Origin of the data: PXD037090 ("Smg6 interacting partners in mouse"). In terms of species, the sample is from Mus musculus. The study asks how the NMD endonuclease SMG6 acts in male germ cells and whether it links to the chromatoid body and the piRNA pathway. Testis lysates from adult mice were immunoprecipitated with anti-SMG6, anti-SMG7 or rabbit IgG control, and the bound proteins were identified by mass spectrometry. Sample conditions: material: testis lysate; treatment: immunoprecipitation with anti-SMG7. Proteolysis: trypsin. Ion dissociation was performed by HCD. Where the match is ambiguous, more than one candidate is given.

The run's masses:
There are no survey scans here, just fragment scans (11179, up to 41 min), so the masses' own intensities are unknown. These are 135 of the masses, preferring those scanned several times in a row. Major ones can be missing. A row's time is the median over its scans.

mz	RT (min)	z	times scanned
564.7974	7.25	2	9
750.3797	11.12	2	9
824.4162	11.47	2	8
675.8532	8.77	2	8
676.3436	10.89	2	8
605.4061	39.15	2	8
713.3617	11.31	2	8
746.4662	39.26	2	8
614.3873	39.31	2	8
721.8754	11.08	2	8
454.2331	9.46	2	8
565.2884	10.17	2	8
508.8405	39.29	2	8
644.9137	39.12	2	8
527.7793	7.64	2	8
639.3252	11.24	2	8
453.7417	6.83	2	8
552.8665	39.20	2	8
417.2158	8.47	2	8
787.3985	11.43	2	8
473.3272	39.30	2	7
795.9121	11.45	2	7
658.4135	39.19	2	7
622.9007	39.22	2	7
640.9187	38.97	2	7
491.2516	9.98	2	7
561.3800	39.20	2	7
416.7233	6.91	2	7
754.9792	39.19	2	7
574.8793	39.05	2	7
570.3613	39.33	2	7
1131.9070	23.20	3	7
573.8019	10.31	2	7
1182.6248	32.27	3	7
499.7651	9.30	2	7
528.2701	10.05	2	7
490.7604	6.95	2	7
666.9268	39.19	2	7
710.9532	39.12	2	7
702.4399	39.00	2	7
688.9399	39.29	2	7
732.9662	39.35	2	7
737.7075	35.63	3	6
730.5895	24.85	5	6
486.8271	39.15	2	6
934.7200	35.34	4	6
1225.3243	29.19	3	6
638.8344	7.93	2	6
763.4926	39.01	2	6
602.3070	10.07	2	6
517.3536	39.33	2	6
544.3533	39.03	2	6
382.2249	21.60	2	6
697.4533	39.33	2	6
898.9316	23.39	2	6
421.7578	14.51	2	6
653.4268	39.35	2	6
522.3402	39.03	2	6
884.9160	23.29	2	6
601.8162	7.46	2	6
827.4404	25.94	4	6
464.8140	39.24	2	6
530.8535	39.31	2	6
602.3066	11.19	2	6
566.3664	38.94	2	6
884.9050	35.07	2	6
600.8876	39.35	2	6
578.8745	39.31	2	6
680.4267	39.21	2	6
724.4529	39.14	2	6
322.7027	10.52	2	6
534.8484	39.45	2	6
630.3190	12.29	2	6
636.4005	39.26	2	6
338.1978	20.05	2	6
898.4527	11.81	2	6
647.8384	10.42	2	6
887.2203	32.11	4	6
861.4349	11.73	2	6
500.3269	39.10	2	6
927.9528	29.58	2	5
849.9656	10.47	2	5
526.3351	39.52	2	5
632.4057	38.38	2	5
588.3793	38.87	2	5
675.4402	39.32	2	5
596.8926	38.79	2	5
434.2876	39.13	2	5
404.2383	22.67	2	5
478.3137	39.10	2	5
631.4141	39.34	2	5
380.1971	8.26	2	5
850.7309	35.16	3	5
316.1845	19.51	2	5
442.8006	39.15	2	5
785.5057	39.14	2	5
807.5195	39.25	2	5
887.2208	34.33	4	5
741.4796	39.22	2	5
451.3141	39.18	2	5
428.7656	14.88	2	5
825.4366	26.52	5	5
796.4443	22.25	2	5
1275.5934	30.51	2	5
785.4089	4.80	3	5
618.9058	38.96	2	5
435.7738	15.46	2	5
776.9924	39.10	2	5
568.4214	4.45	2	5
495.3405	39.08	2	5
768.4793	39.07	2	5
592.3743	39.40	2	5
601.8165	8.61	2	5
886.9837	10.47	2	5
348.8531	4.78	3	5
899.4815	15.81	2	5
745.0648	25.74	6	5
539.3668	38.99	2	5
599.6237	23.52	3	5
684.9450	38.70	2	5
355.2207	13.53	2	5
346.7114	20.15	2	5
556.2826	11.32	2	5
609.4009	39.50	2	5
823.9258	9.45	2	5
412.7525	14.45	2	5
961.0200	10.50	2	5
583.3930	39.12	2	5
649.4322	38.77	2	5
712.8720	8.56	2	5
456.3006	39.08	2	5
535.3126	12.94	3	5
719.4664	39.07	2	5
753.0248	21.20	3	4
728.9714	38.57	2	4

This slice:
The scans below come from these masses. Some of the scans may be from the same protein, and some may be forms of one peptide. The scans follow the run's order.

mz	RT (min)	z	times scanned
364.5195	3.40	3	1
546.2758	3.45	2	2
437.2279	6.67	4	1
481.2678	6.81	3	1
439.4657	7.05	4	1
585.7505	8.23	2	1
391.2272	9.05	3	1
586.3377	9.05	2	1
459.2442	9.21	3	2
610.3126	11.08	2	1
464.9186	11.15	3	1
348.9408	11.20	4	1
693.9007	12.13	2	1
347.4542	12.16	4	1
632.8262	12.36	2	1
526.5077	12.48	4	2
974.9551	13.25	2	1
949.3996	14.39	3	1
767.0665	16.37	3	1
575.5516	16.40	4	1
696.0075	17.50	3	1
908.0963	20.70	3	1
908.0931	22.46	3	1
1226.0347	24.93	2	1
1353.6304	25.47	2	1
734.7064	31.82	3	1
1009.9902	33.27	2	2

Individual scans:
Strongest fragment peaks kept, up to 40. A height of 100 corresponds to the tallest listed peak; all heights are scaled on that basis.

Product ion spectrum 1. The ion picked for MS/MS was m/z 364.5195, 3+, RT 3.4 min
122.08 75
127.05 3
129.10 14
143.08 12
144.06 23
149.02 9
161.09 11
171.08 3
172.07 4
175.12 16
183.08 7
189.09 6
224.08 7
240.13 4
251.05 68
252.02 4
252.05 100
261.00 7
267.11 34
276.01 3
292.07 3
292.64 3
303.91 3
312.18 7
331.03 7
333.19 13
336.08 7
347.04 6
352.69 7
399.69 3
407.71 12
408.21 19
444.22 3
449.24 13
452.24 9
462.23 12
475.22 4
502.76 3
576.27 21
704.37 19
Likeliest peptide: STAQKNESAR, probability 0.99
Protein: Myosin-11 (Myh11, O08638)
Peak identities: 161.09 is a2, 171.08 is b2-H2O, 175.12 is y1, 189.09 is b2, 333.19 is y3, 352.69 is y6++, 407.71 is y7-H2O++, 408.21 is y7-NH3++, 444.22 is y4-H2O, 452.24 is y8++, 462.23 is y4, 502.76 is y9++, 576.27 is y5, 704.37 is y6

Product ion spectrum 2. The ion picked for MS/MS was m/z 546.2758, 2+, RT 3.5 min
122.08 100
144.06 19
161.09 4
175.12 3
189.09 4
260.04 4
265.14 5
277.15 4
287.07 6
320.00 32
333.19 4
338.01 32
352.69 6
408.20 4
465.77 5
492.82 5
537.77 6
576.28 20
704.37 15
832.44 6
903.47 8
The same neutral mass as scan 1, at another charge and at about the same time. Recurring here: that scan's b2, y1, y3, y5, y6 and y6++.
Likeliest peptide: STAQKNESAR, probability 0.99
Protein: Myosin-11 (Myh11, O08638)
Peak identities: 161.09 is a2, 175.12 is y1, 189.09 is b2, 333.19 is y3, 352.69 is y6++, 408.20 is y7-NH3++, 537.77 is precursor-NH3++, 576.28 is y5, 704.37 is y6, 832.44 is y7, 903.47 is y8

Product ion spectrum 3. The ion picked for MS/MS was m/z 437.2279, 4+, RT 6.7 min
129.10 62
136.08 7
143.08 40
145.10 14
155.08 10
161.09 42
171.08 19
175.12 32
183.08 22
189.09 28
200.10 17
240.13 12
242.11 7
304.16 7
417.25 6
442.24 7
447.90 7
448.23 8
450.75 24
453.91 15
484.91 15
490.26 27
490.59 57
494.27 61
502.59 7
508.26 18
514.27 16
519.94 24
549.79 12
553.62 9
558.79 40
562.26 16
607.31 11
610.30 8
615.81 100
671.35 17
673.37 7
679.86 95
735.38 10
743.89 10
Relative to scan 2, this peptide measures about 654.35 Da heavier. Shared peaks include that scan's b2 and y1. Shifted by that mass, divided by the ion's charge: scan 2's y6++ to 679.86 (y11++ here).
Likeliest peptide: STAQKNESARQQLER, probability 0.99
Protein: Myosin-11 (Myh11, O08638)
Peak identities: 161.09 is a2, 171.08 is b2-H2O, 175.12 is y1, 189.09 is b2, 200.10 is int AQ, 242.11 is b3-H2O, 304.16 is y2, 417.25 is y3, 442.24 is y7-NH3++, 450.75 is y7++, 494.27 is y8++, 519.94 is y13+++, 549.79 is y9-H2O++, 553.62 is y14+++, 558.79 is y9++, 607.31 is y10-NH3++, 615.81 is y10++, 671.35 is y11-NH3++, 673.37 is y5, 679.86 is y11++, 735.38 is y12-NH3++, 743.89 is y12++

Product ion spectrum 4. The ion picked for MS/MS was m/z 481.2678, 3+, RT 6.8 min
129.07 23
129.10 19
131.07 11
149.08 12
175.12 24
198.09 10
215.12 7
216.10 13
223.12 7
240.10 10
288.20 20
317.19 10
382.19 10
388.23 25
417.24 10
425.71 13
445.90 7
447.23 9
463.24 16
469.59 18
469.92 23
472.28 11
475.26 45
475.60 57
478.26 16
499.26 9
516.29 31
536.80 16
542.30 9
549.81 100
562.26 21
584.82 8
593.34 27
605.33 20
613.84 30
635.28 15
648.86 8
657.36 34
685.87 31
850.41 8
Likeliest peptide: QQLERQNKELR, probability 0.99
Protein: Myosin-11 (Myh11, O08638)
Peak identities: 175.12 is y1, 240.10 is b2-NH3, 288.20 is y2, 417.24 is y3, 472.28 is y7++, 475.26 is precursor-H2O+++, 475.60 is precursor-NH3+++, 536.80 is y8++, 584.82 is y9-NH3++, 593.34 is y9++, 648.86 is y10-NH3++

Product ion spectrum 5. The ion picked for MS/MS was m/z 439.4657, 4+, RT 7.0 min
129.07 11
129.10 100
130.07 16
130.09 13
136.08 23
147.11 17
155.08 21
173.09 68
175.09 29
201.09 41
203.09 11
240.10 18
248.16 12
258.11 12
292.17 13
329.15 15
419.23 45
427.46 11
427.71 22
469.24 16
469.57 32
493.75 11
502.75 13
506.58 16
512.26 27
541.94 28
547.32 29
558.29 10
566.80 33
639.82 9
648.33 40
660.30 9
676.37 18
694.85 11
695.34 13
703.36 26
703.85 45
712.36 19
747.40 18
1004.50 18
Likeliest peptide: MAEQYKEQAEKGNTK, probability 0.99
Protein: Myosin-11 (Myh11, O08638)
Peak identities: 129.10 is y1-H2O, 130.09 is y1-NH3, 136.08 is imm(Y), 147.11 is y1, 173.09 is y3-NH3++, 175.09 is a2, 201.09 is int AE, 203.09 is b2, 240.10 is int EQ-H2O, 248.16 is y2, 258.11 is int EQ, 292.17 is int YK, 329.15 is int AEQ, 419.23 is y4, 493.75 is y9-H2O++, 502.75 is y9++, 541.94 is y14+++, 547.32 is y5, 558.29 is y10-NH3++, 566.80 is y10++, 639.82 is y11-NH3++, 648.33 is y11++, 660.30 is b11-NH3++, 676.37 is y6, 703.36 is y12-H2O++, 703.85 is y12-NH3++, 712.36 is y12++, 747.40 is y7, 1004.50 is y9

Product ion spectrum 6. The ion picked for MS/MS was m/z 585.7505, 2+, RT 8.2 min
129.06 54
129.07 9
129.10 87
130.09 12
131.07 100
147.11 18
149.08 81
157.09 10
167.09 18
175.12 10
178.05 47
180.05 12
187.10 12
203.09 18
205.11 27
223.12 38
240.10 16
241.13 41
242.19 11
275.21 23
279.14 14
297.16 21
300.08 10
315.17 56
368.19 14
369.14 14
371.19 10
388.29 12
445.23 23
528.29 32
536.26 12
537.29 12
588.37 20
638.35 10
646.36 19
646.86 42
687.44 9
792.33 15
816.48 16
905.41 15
Likeliest peptide: DSDFNGTKASE, probability 0.60; alternatively something unlisted, probability 0.40
Protein: Myosin-11 (Myh11, O08638), if the peptide is right
Peak identities: 300.08 is b3-H2O

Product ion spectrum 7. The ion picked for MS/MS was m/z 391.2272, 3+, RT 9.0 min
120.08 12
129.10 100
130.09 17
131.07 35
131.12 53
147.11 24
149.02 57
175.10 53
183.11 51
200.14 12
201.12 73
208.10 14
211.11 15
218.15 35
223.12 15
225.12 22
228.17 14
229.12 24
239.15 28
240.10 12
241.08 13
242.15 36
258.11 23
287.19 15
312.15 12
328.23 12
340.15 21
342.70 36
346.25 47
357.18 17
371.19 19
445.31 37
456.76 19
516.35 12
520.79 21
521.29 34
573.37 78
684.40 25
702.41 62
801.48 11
Likeliest peptide: LQEVEGAVKAK, probability 0.99
Protein: Myosin-11 (Myh11, O08638)
Peak identities: 129.10 is y1-H2O, 130.09 is y1-NH3, 147.11 is y1, 200.14 is y2-H2O, 201.12 is y2-NH3, 211.11 is int EV-H2O, 218.15 is y2, 225.12 is b2-NH3, 228.17 is int VK, 229.12 is int EV, 240.10 is int QE-H2O, 242.15 is b2, 258.11 is int QE, 287.19 is y6++, 328.23 is y3-H2O, 342.70 is y7-H2O++, 346.25 is y3, 357.18 is int QEV, 371.19 is b3, 445.31 is y4, 456.76 is y9-H2O++, 516.35 is y5, 520.79 is y10-H2O++, 521.29 is y10-NH3++, 573.37 is y6, 684.40 is y7-H2O, 702.41 is y7, 801.48 is y8

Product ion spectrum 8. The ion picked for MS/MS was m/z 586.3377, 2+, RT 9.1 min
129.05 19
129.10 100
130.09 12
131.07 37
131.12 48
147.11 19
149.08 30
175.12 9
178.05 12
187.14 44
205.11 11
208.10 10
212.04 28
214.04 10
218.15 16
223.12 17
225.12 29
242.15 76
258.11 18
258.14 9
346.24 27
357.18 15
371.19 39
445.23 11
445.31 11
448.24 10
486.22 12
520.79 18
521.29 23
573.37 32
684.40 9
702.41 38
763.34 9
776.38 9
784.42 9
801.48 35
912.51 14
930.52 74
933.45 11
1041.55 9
Same neutral mass as scan 7, at another charge and at about the same time. The peaks in common include scan 7's b3, y1, y2, y3, y4, y6, y7 and y8.
Likeliest peptide: LQEVEGAVKAK, probability 0.99
Protein: Myosin-11 (Myh11, O08638)
Peak identities: 129.10 is y1-H2O, 130.09 is y1-NH3, 147.11 is y1, 218.15 is y2, 225.12 is b2-NH3, 242.15 is b2, 258.11 is int QE, 346.24 is y3, 357.18 is int QEV, 371.19 is b3, 445.31 is y4, 486.22 is int QEVE, 520.79 is y10-H2O++, 521.29 is y10-NH3++, 573.37 is y6, 684.40 is y7-H2O, 702.41 is y7, 801.48 is y8, 912.51 is y9-H2O, 930.52 is y9, 1041.55 is y10-NH3

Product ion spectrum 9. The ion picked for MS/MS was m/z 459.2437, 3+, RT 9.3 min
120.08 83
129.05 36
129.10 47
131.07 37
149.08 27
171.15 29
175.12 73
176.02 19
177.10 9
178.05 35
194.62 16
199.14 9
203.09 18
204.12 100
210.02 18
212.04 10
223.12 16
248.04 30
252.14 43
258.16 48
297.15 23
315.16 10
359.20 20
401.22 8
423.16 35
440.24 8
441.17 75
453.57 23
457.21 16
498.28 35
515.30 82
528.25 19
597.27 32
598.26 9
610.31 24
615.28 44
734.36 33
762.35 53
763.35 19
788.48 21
Likeliest peptide: RGNEASFVPSRR, probability 0.99
Protein: Myosin-11 (Myh11, O08638)
Peak identities: 120.08 is imm(F), 175.12 is y1, 258.16 is y4++, 453.57 is precursor-NH3+++, 457.21 is b4, 498.28 is y4-NH3, 515.30 is y4, 528.25 is b5, 597.27 is b6-H2O, 610.31 is y11++, 615.28 is b6, 734.36 is a7, 762.35 is b7

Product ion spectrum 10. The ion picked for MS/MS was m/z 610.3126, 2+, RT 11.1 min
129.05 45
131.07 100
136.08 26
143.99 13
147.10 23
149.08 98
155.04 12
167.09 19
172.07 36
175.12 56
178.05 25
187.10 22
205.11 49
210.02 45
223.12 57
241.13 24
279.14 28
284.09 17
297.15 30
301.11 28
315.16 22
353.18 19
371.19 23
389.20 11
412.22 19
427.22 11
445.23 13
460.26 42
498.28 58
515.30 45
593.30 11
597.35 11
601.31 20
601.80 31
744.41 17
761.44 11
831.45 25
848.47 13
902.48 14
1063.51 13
Relative to scan 9, the neutral mass is about 156.10 Da lighter. Recurring here: scan 9's y1 and y4. Moved by the same mass: scan 9's b4 to 301.11 (b3 here).
Likeliest peptide: GNEASFVPSRR, probability 0.99
Protein: Myosin-11 (Myh11, O08638)
Peak identities: 155.04 is b2-NH3, 172.07 is b2, 175.12 is y1, 284.09 is b3-NH3, 301.11 is b3, 460.26 is y8++, 498.28 is y4-NH3, 515.30 is y4, 597.35 is y5-NH3, 601.31 is precursor-H2O++, 601.80 is precursor-NH3++, 744.41 is y6-NH3, 761.44 is y6, 831.45 is y7-NH3, 848.47 is y7, 902.48 is y8-NH3

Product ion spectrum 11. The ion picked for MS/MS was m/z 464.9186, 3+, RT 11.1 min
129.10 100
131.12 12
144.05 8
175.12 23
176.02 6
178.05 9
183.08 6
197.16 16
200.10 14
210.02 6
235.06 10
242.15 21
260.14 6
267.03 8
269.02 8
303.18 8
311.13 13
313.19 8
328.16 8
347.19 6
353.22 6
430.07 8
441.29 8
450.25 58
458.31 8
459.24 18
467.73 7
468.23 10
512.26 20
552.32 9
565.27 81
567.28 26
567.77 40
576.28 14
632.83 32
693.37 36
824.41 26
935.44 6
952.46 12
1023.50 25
Likeliest peptide: KLQAQMKDFQR, probability 0.99
Protein: Myosin-11 (Myh11, O08638)
Peak identities: 175.12 is y1, 200.10 is int QA, 242.15 is int LQ, 260.14 is int MK, 303.18 is y2, 313.19 is int LQA, 328.16 is int QAQ, 347.19 is y5++, 353.22 is b3-NH3, 450.25 is y3, 459.24 is precursor-NH3+++, 467.73 is y7-H2O++, 468.23 is y7-NH3++, 512.26 is y8++, 552.32 is b5-NH3, 565.27 is y4, 567.28 is y9-H2O++, 567.77 is y9-NH3++, 576.28 is y9++, 632.83 is y10++, 693.37 is y5, 824.41 is y6, 935.44 is y7-NH3, 952.46 is y7, 1023.50 is y8

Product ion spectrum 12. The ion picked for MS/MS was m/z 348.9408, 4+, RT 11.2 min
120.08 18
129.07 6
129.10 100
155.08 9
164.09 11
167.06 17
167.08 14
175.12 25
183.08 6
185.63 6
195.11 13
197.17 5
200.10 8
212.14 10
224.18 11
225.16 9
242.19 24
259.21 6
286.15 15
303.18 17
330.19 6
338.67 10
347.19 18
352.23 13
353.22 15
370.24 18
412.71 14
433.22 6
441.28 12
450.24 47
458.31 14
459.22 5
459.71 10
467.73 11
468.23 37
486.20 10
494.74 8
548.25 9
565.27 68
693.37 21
The same neutral mass as scan 11, at another charge and at about the same time. Recurring here: that scan's y1, y2, y3, y4, y5 and y5++.
Likeliest peptide: KLQAQMKDFQR, probability 0.99
Protein: Myosin-11 (Myh11, O08638)
Peak identities: 120.08 is imm(F), 175.12 is y1, 185.63 is b3++, 200.10 is int QA, 212.14 is b4-H2O++, 224.18 is b2-H2O, 225.16 is b2-NH3, 242.19 is b2, 286.15 is y2-NH3, 303.18 is y2, 338.67 is y5-NH3++, 347.19 is y5++, 352.23 is b3-H2O, 353.22 is b3-NH3, 370.24 is b3, 412.71 is y6++, 433.22 is y3-NH3, 441.28 is b4, 450.24 is y3, 467.73 is y7-H2O++, 468.23 is y7-NH3++, 548.25 is y4-NH3, 565.27 is y4, 693.37 is y5

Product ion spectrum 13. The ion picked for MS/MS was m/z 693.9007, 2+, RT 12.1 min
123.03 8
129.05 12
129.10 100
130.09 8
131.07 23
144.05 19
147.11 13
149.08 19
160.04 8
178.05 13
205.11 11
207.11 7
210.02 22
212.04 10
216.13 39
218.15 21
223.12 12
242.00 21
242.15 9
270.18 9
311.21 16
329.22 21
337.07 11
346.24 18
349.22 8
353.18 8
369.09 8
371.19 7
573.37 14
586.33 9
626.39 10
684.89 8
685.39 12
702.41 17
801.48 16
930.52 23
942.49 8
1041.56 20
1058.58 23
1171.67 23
Compared with scan 8, the neutral mass is about 215.13 Da heavier. Recurring here: scan 8's y1, y2, y3, y6, y7, y8 and y9.
Likeliest peptide: SKLQEVEGAVKAK, probability 0.99
Protein: Myosin-11 (Myh11, O08638)
Peak identities: 129.10 is y1-H2O, 130.09 is y1-NH3, 147.11 is y1, 216.13 is b2, 218.15 is y2, 242.15 is int LQ, 311.21 is b3-H2O, 329.22 is b3, 346.24 is y3, 353.18 is int LQE-H2O, 371.19 is int LQE, 573.37 is y6, 684.89 is precursor-H2O++, 685.39 is b6, 702.41 is y7, 801.48 is y8, 930.52 is y9, 942.49 is b9, 1041.56 is b10, 1058.58 is y10, 1171.67 is y11

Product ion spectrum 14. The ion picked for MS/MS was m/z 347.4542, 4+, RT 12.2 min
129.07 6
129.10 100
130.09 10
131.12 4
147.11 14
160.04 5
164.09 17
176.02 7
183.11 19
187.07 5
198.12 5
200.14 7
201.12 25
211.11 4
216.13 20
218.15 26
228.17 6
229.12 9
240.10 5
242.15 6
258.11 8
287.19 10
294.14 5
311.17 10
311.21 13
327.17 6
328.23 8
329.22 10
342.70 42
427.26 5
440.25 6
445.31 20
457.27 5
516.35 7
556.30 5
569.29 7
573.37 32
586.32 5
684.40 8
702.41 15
The same neutral mass as scan 13, at another charge and at about the same time. The peaks in common include that scan's b2, b3, y1, y2, y6 and y7.
Likeliest peptide: SKLQEVEGAVKAK, probability 0.99
Protein: Myosin-11 (Myh11, O08638)
Peak identities: 129.07 is int GA, 129.10 is y1-H2O, 130.09 is y1-NH3, 147.11 is y1, 187.07 is int EG, 198.12 is b2-H2O, 200.14 is y2-H2O, 201.12 is y2-NH3, 211.11 is int EV-H2O, 216.13 is b2, 218.15 is y2, 228.17 is int VK, 229.12 is int EV, 240.10 is int QE-H2O, 242.15 is int LQ, 258.11 is int QE, 287.19 is y6++, 311.21 is b3-H2O, 328.23 is y3-H2O, 329.22 is b3, 342.70 is y7-H2O++, 440.25 is b4-NH3, 445.31 is y4, 457.27 is b4, 516.35 is y5, 569.29 is b5-NH3, 573.37 is y6, 586.32 is b5, 684.40 is y7-H2O, 702.41 is y7

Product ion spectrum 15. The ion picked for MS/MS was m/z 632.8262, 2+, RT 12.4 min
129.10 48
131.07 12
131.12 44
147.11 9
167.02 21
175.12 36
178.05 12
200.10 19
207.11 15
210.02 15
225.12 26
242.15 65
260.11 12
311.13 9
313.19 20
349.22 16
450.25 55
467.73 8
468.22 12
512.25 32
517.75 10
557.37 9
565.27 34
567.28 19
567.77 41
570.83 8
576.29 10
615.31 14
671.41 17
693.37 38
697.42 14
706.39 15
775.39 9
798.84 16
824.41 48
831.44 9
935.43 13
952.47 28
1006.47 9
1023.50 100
Against scan 11, this peptide measures about 128.10 Da lighter. Recurring here: that scan's y3, y4, y5, y6, y7, y8, y8++ and y9++.
Likeliest peptide: LQAQMKDFQR, probability 0.99
Protein: Myosin-11 (Myh11, O08638)
Peak identities: 175.12 is y1, 200.10 is int QA, 225.12 is b2-NH3, 242.15 is b2, 260.11 is int QM, 313.19 is b3, 450.25 is y3, 467.73 is y7-H2O++, 468.22 is y7-NH3++, 512.25 is y8++, 565.27 is y4, 567.28 is y9-H2O++, 567.77 is y9-NH3++, 576.29 is y9++, 693.37 is y5, 824.41 is y6, 952.47 is y7, 1006.47 is y8-NH3, 1023.50 is y8

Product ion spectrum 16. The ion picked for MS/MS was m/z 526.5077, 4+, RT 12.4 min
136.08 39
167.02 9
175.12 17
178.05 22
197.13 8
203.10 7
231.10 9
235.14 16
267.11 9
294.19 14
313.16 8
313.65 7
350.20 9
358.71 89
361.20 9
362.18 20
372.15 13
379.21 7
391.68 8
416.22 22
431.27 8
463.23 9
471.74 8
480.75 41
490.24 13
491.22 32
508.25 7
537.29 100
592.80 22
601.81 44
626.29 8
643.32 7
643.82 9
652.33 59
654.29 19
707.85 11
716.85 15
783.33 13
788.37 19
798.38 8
Likeliest peptide: QLHEYETELEDERKQR, probability 0.99
Protein: Myosin-11 (Myh11, O08638)
Peak identities: 136.08 is imm(Y), 175.12 is y1, 203.10 is int ET-CO, 231.10 is int ET, 267.11 is int HE, 294.19 is y4++, 350.20 is y5-NH3++, 358.71 is y5++, 361.20 is b3-H2O, 362.18 is b3-NH3, 379.21 is b3, 391.68 is b6-H2O++, 416.22 is y6++, 431.27 is y3, 471.74 is y7-H2O++, 480.75 is y7++, 490.24 is b4-H2O, 491.22 is b4-NH3, 508.25 is b4, 537.29 is y8++, 592.80 is y9-H2O++, 601.81 is y9++, 643.32 is y10-H2O++, 643.82 is y10-NH3++, 652.33 is y10++, 654.29 is b5-NH3, 707.85 is y11-H2O++, 716.85 is y11++, 783.33 is b6-NH3, 798.38 is y12++

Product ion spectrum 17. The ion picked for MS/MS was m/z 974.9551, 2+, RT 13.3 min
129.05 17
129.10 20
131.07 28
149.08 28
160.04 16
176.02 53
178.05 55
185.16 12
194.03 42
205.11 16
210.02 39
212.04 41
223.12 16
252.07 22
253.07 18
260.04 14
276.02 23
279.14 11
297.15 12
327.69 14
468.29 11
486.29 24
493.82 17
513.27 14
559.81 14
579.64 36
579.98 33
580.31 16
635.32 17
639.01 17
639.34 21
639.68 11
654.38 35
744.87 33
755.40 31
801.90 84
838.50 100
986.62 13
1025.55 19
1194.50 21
Likeliest peptide: LQRELDEATESNEAMGR, probability 0.60; alternatively something unlisted, probability 0.40
Protein: Myosin-11 (Myh11, O08638), if the peptide is right
Peak identities: 755.40 is b6, 1194.50 is y11

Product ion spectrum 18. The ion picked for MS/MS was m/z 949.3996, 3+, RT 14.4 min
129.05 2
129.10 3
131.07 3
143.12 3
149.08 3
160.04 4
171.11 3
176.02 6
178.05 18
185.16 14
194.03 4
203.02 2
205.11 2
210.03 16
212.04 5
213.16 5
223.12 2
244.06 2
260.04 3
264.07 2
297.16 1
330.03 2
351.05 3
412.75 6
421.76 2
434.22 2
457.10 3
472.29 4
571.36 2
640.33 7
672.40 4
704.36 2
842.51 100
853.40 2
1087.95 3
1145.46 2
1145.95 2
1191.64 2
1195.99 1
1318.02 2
Likeliest peptide: VIENTDGSEEEMDARDSDFNGTKASE, probability 0.60; alternatively something unlisted, probability 0.40
Protein: Myosin-11 (Myh11, O08638), if the peptide is right
Peak identities: 185.16 is a2, 213.16 is b2, 434.22 is y4, 853.40 is y8, 1087.95 is y20++, 1145.46 is y21++, 1195.99 is y22++

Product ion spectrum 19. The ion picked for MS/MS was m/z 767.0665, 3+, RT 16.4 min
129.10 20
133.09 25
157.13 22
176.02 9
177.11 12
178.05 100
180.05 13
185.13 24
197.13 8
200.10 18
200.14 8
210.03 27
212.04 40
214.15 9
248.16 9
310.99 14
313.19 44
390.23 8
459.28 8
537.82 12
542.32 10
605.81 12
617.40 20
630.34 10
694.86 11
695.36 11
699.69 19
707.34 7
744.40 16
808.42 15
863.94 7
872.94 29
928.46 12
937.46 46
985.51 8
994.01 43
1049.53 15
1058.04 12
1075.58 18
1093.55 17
Likeliest peptide: IAQLEEQVEQEAREKQAATK, probability 0.99
Protein: Myosin-11 (Myh11, O08638)
Peak identities: 129.10 is y1-H2O, 157.13 is a2, 185.13 is b2, 200.10 is int AQ, 248.16 is y2, 313.19 is b3, 390.23 is y4, 630.34 is y11++, 694.86 is y12++, 695.36 is y12++ 13C, 744.40 is y13++, 808.42 is y14++, 863.94 is y15-H2O++, 872.94 is y15++, 928.46 is y16-H2O++, 937.46 is y16++, 994.01 is y17++, 1049.53 is y18-NH3++, 1058.04 is y18++, 1093.55 is y19++

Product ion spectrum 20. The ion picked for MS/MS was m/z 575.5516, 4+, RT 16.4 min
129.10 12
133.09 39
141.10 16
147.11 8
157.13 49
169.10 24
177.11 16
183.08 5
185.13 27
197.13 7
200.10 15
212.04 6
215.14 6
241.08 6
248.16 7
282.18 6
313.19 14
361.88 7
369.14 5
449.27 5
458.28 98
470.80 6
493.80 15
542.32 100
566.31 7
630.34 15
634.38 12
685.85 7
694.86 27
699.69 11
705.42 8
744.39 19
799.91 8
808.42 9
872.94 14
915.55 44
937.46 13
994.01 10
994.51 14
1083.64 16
The same neutral mass as scan 19, in a different charge state and at about the same time. Recurring here: scan 19's y2, y11++, y12++, y13++, y14++, y15++, y16++ and y17++.
Likeliest peptide: IAQLEEQVEQEAREKQAATK, probability 0.99
Protein: Myosin-11 (Myh11, O08638)
Peak identities: 129.10 is y1-H2O, 147.11 is y1, 157.13 is a2, 185.13 is b2, 248.16 is y2, 313.19 is b3, 566.31 is y10++, 630.34 is y11++, 685.85 is y12-H2O++, 694.86 is y12++, 744.39 is y13++, 799.91 is y14-NH3++, 808.42 is y14++, 872.94 is y15++, 937.46 is y16++, 994.01 is y17++, 994.51 is y17++ 13C

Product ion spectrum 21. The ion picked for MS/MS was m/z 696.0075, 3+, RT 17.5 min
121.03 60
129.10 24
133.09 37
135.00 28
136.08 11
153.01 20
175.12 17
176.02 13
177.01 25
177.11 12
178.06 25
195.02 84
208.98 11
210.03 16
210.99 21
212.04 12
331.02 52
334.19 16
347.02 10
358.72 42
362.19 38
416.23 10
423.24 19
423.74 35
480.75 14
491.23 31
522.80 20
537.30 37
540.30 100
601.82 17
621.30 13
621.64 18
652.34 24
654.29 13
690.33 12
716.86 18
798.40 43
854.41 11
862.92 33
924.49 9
Against scan 16, the neutral mass is about 17.00 Da lighter. The peaks in common include scan 16's y5++, y6++, y7++, y8++, y9++, y10++, y11++ and y12++.
Likeliest peptide: (-17.03)-QLHEYETELEDERKQR, probability 0.90
Protein: Myosin-11 (Myh11, O08638)
Peak identities: 136.08 is imm(Y), 175.12 is y1, 334.19 is a3, 358.72 is y5++, 362.19 is b3, 416.23 is y6++, 480.75 is y7++, 491.23 is b4, 537.30 is y8++, 601.82 is y9++, 621.30 is y14+++, 621.64 is y14+++ 13C, 652.34 is y10++, 654.29 is b5, 690.33 is precursor-NH3+++, 716.86 is y11++, 798.40 is y12++, 854.41 is y13-NH3++, 862.92 is y13++

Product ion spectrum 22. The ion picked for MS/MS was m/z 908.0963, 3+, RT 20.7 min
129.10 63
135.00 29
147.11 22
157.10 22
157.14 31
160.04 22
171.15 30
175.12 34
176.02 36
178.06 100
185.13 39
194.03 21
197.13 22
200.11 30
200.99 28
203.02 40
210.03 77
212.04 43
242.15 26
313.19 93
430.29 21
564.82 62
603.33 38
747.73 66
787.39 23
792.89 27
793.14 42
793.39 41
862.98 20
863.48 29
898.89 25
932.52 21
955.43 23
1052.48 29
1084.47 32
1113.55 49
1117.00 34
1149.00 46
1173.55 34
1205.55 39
Likeliest peptide: IAQLEEELEEEQGNM(+15.99)EAMSDRVR, probability 0.45; alternatively IAQLEEELEEEQGNMEAM(+15.99)SDRVR, probability 0.45
Protein: Myosin-11 (Myh11, O08638)
Peak identities for the first candidate: 157.14 is a2, 175.12 is y1, 185.13 is b2, 313.19 is b3, 430.29 is y3, 898.89 is y15++, 955.43 is y16++, 1117.00 is y19-CH4SO++, 1149.00 is y19++, 1173.55 is y20-CH4SO++, 1205.55 is y20++

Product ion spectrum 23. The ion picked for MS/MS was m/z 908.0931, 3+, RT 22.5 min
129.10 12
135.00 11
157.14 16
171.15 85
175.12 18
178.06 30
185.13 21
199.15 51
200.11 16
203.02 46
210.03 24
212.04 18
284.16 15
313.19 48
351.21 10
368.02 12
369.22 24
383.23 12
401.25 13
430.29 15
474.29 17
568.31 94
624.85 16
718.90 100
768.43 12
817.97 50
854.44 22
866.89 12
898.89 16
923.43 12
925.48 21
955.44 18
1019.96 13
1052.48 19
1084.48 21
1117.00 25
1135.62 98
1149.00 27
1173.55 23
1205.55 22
Likeliest peptide: IAQLEEELEEEQGNMEAM(+15.99)SDRVR, probability 0.45; alternatively IAQLEEELEEEQGNM(+15.99)EAMSDRVR, probability 0.45
Protein: Myosin-11 (Myh11, O08638)
Peak identities for the first candidate: 157.14 is a2, 175.12 is y1, 185.13 is b2, 313.19 is b3, 430.29 is y3, 866.89 is y15-CH4SO++, 898.89 is y15++, 923.43 is y16-CH4SO++, 955.44 is y16++, 1019.96 is y17++, 1052.48 is y18-CH4SO++, 1084.48 is y18++, 1117.00 is y19-CH4SO++, 1149.00 is y19++, 1173.55 is y20-CH4SO++, 1205.55 is y20++

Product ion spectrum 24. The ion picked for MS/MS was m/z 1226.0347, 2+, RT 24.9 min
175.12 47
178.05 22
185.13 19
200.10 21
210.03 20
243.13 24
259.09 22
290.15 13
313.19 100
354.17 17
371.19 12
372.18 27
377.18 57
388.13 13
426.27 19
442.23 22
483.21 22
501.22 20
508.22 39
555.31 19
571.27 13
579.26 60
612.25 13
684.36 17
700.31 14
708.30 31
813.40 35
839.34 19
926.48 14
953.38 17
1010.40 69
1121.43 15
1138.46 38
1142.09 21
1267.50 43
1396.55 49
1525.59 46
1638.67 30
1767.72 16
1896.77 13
Likeliest peptide: IAQLEEELEEEQGNMEAMSDR, probability 0.99
Protein: Myosin-11 (Myh11, O08638)
Peak identities: 175.12 is y1, 185.13 is b2, 200.10 is int AQ, 243.13 is int LE, 259.09 is int EE, 290.15 is y2, 313.19 is b3, 354.17 is int LEE-H2O, 371.19 is int QLE, 372.18 is int LEE, 377.18 is y3, 388.13 is int EEE, 426.27 is b4, 442.23 is int AQLE, 501.22 is int LEEE, 508.22 is y4, 555.31 is b5, 579.26 is y5, 684.36 is b6, 708.30 is y6, 813.40 is b7, 839.34 is y7, 926.48 is b8, 953.38 is y8, 1010.40 is y9, 1121.43 is y10-NH3, 1138.46 is y10, 1267.50 is y11, 1396.55 is y12, 1525.59 is y13, 1638.67 is y14, 1767.72 is y15, 1896.77 is y16

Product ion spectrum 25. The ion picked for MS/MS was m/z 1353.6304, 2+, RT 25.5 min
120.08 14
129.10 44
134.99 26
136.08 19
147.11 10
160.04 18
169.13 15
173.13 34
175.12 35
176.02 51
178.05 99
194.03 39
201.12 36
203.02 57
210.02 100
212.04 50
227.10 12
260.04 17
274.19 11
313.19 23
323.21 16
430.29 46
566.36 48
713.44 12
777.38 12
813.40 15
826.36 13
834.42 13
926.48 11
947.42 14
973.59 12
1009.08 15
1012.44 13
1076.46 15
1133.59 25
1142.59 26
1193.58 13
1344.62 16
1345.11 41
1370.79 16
Against scan 24, this peptide measures about 255.19 Da heavier. Recurring here: scan 24's b3, b7, b8 and y1.
Likeliest peptide: IAQLEEELEEEQGNMEAMSDRVR, probability 0.90
Protein: Myosin-11 (Myh11, O08638)
Peak identities: 175.12 is y1, 274.19 is y2, 313.19 is b3, 430.29 is y3, 813.40 is b7, 826.36 is y14++, 834.42 is y7, 926.48 is b8, 947.42 is y16++, 1076.46 is y18++, 1344.62 is precursor-H2O++, 1345.11 is precursor-NH3++

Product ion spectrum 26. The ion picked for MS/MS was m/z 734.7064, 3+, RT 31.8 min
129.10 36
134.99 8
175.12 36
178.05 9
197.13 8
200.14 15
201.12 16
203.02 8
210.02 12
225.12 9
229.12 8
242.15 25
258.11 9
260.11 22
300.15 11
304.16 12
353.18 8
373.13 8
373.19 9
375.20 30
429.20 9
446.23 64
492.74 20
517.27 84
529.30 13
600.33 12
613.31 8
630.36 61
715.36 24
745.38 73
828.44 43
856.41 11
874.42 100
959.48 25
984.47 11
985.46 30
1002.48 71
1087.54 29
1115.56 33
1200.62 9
Likeliest peptide: AKSLEADLMQLQEDLAAAER, probability 0.99
Protein: Myosin-11 (Myh11, O08638)
Peak identities: 175.12 is y1, 200.14 is b2, 201.12 is int SL, 229.12 is int DL, 242.15 is int QL, 258.11 is int QE, 260.11 is int MQ, 300.15 is int ADL, 304.16 is y2, 373.13 is int QED, 373.19 is int LMQ, 375.20 is y3, 429.20 is y8-NH3++, 446.23 is y4, 492.74 is y9-H2O++, 517.27 is y5, 529.30 is b5, 600.33 is b6, 613.31 is y11-H2O++, 630.36 is y6, 715.36 is b7, 745.38 is y7, 828.44 is b8, 856.41 is y8-H2O, 874.42 is y8, 959.48 is b9, 984.47 is y9-H2O, 985.46 is y9-NH3, 1002.48 is y9, 1087.54 is b10, 1115.56 is y10, 1200.62 is b11

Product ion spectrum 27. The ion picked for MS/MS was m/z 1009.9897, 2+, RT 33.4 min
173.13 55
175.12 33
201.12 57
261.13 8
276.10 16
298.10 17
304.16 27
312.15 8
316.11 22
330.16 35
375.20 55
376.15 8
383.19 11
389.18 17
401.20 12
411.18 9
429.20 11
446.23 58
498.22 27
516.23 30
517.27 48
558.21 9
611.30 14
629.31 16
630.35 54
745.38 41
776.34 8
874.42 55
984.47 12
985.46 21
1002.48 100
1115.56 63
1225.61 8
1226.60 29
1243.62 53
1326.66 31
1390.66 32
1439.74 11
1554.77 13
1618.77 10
Compared with scan 26, this peptide measures about 183.13 Da lighter. Shared peaks include that scan's y3, y4, y5, y6, y7, y8, y9 and y10. Moved by the same mass: scan 26's b9 to 776.34 (b7 here).
Likeliest peptide: SLEADLM(+15.99)QLQEDLAAAER, probability 0.99
Protein: Myosin-11 (Myh11, O08638)
Peak identities: 173.13 is a2, 175.12 is y1, 201.12 is b2, 261.13 is int LM(+15.99), 276.10 is int M(+15.99)Q, 298.10 is int EAD-H2O, 304.16 is y2, 312.15 is b3-H2O, 316.11 is int EAD, 330.16 is b3, 375.20 is y3, 376.15 is int DLM(+15.99), 383.19 is b4-H2O, 389.18 is int LM(+15.99)Q, 401.20 is b4, 429.20 is int LEAD, 446.23 is y4, 498.22 is b5-H2O, 516.23 is b5, 517.27 is y5, 611.30 is b6-H2O, 629.31 is b6, 630.35 is y6, 745.38 is y7, 776.34 is b7, 874.42 is y8, 984.47 is y9-H2O, 985.46 is y9-NH3, 1002.48 is y9, 1115.56 is y10, 1225.61 is y11-H2O, 1226.60 is y11-NH3, 1243.62 is y11, 1326.66 is y12-CH4SO, 1390.66 is y12, 1439.74 is y13-CH4SO, 1554.77 is y14-CH4SO, 1618.77 is y14

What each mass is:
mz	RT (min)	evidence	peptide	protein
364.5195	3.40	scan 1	STAQKNESAR	Myh11
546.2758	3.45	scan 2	STAQKNESAR	Myh11
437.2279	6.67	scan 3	STAQKNESARQQLER	Myh11
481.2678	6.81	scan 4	QQLERQNKELR	Myh11
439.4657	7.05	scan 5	MAEQYKEQAEKGNTK	Myh11
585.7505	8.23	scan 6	DSDFNGTKASE (uncertain)	Myh11, if the peptide is right
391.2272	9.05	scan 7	LQEVEGAVKAK	Myh11
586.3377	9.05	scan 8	LQEVEGAVKAK	Myh11
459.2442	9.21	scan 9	RGNEASFVPSRR	Myh11
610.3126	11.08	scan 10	GNEASFVPSRR	Myh11
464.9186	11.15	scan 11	KLQAQMKDFQR	Myh11
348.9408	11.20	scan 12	KLQAQMKDFQR	Myh11
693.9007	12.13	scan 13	SKLQEVEGAVKAK	Myh11
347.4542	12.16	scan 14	SKLQEVEGAVKAK	Myh11
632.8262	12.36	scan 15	LQAQMKDFQR	Myh11
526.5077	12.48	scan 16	QLHEYETELEDERKQR	Myh11
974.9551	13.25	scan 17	LQRELDEATESNEAMGR (uncertain)	Myh11, if the peptide is right
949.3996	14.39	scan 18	VIENTDGSEEEMDARDSDFNGTKASE (uncertain)	Myh11, if the peptide is right
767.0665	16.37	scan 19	IAQLEEQVEQEAREKQAATK	Myh11
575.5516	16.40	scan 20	IAQLEEQVEQEAREKQAATK	Myh11
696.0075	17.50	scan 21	(-17.03)-QLHEYETELEDERKQR	Myh11
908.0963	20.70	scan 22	IAQLEEELEEEQGNM(+15.99)EAMSDRVR (site uncertain)	Myh11
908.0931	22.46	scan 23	IAQLEEELEEEQGNMEAM(+15.99)SDRVR (site uncertain)	Myh11
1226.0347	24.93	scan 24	IAQLEEELEEEQGNMEAMSDR	Myh11
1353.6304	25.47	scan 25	IAQLEEELEEEQGNMEAMSDRVR	Myh11
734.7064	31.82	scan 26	AKSLEADLMQLQEDLAAAER	Myh11
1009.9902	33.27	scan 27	SLEADLM(+15.99)QLQEDLAAAER	Myh11

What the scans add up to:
- Scans 1, 2, 3, 4, 5, 7, 8, 9, 10, 11, 12, 13, 14, 15, 16, 19, 20, 21, 22, 23, 24, 25, 26 and 27: 16 peptides of Myosin-11 (Myh11, O08638). These scans cover residues 1597-1612, 1649-1659, 1682-1701, 1738-1760, 1778-1811, 1823-1842, 1864-1878 and 1930-1941 of its 1972 residues. Scans 6, 17 and 18 may belong here too.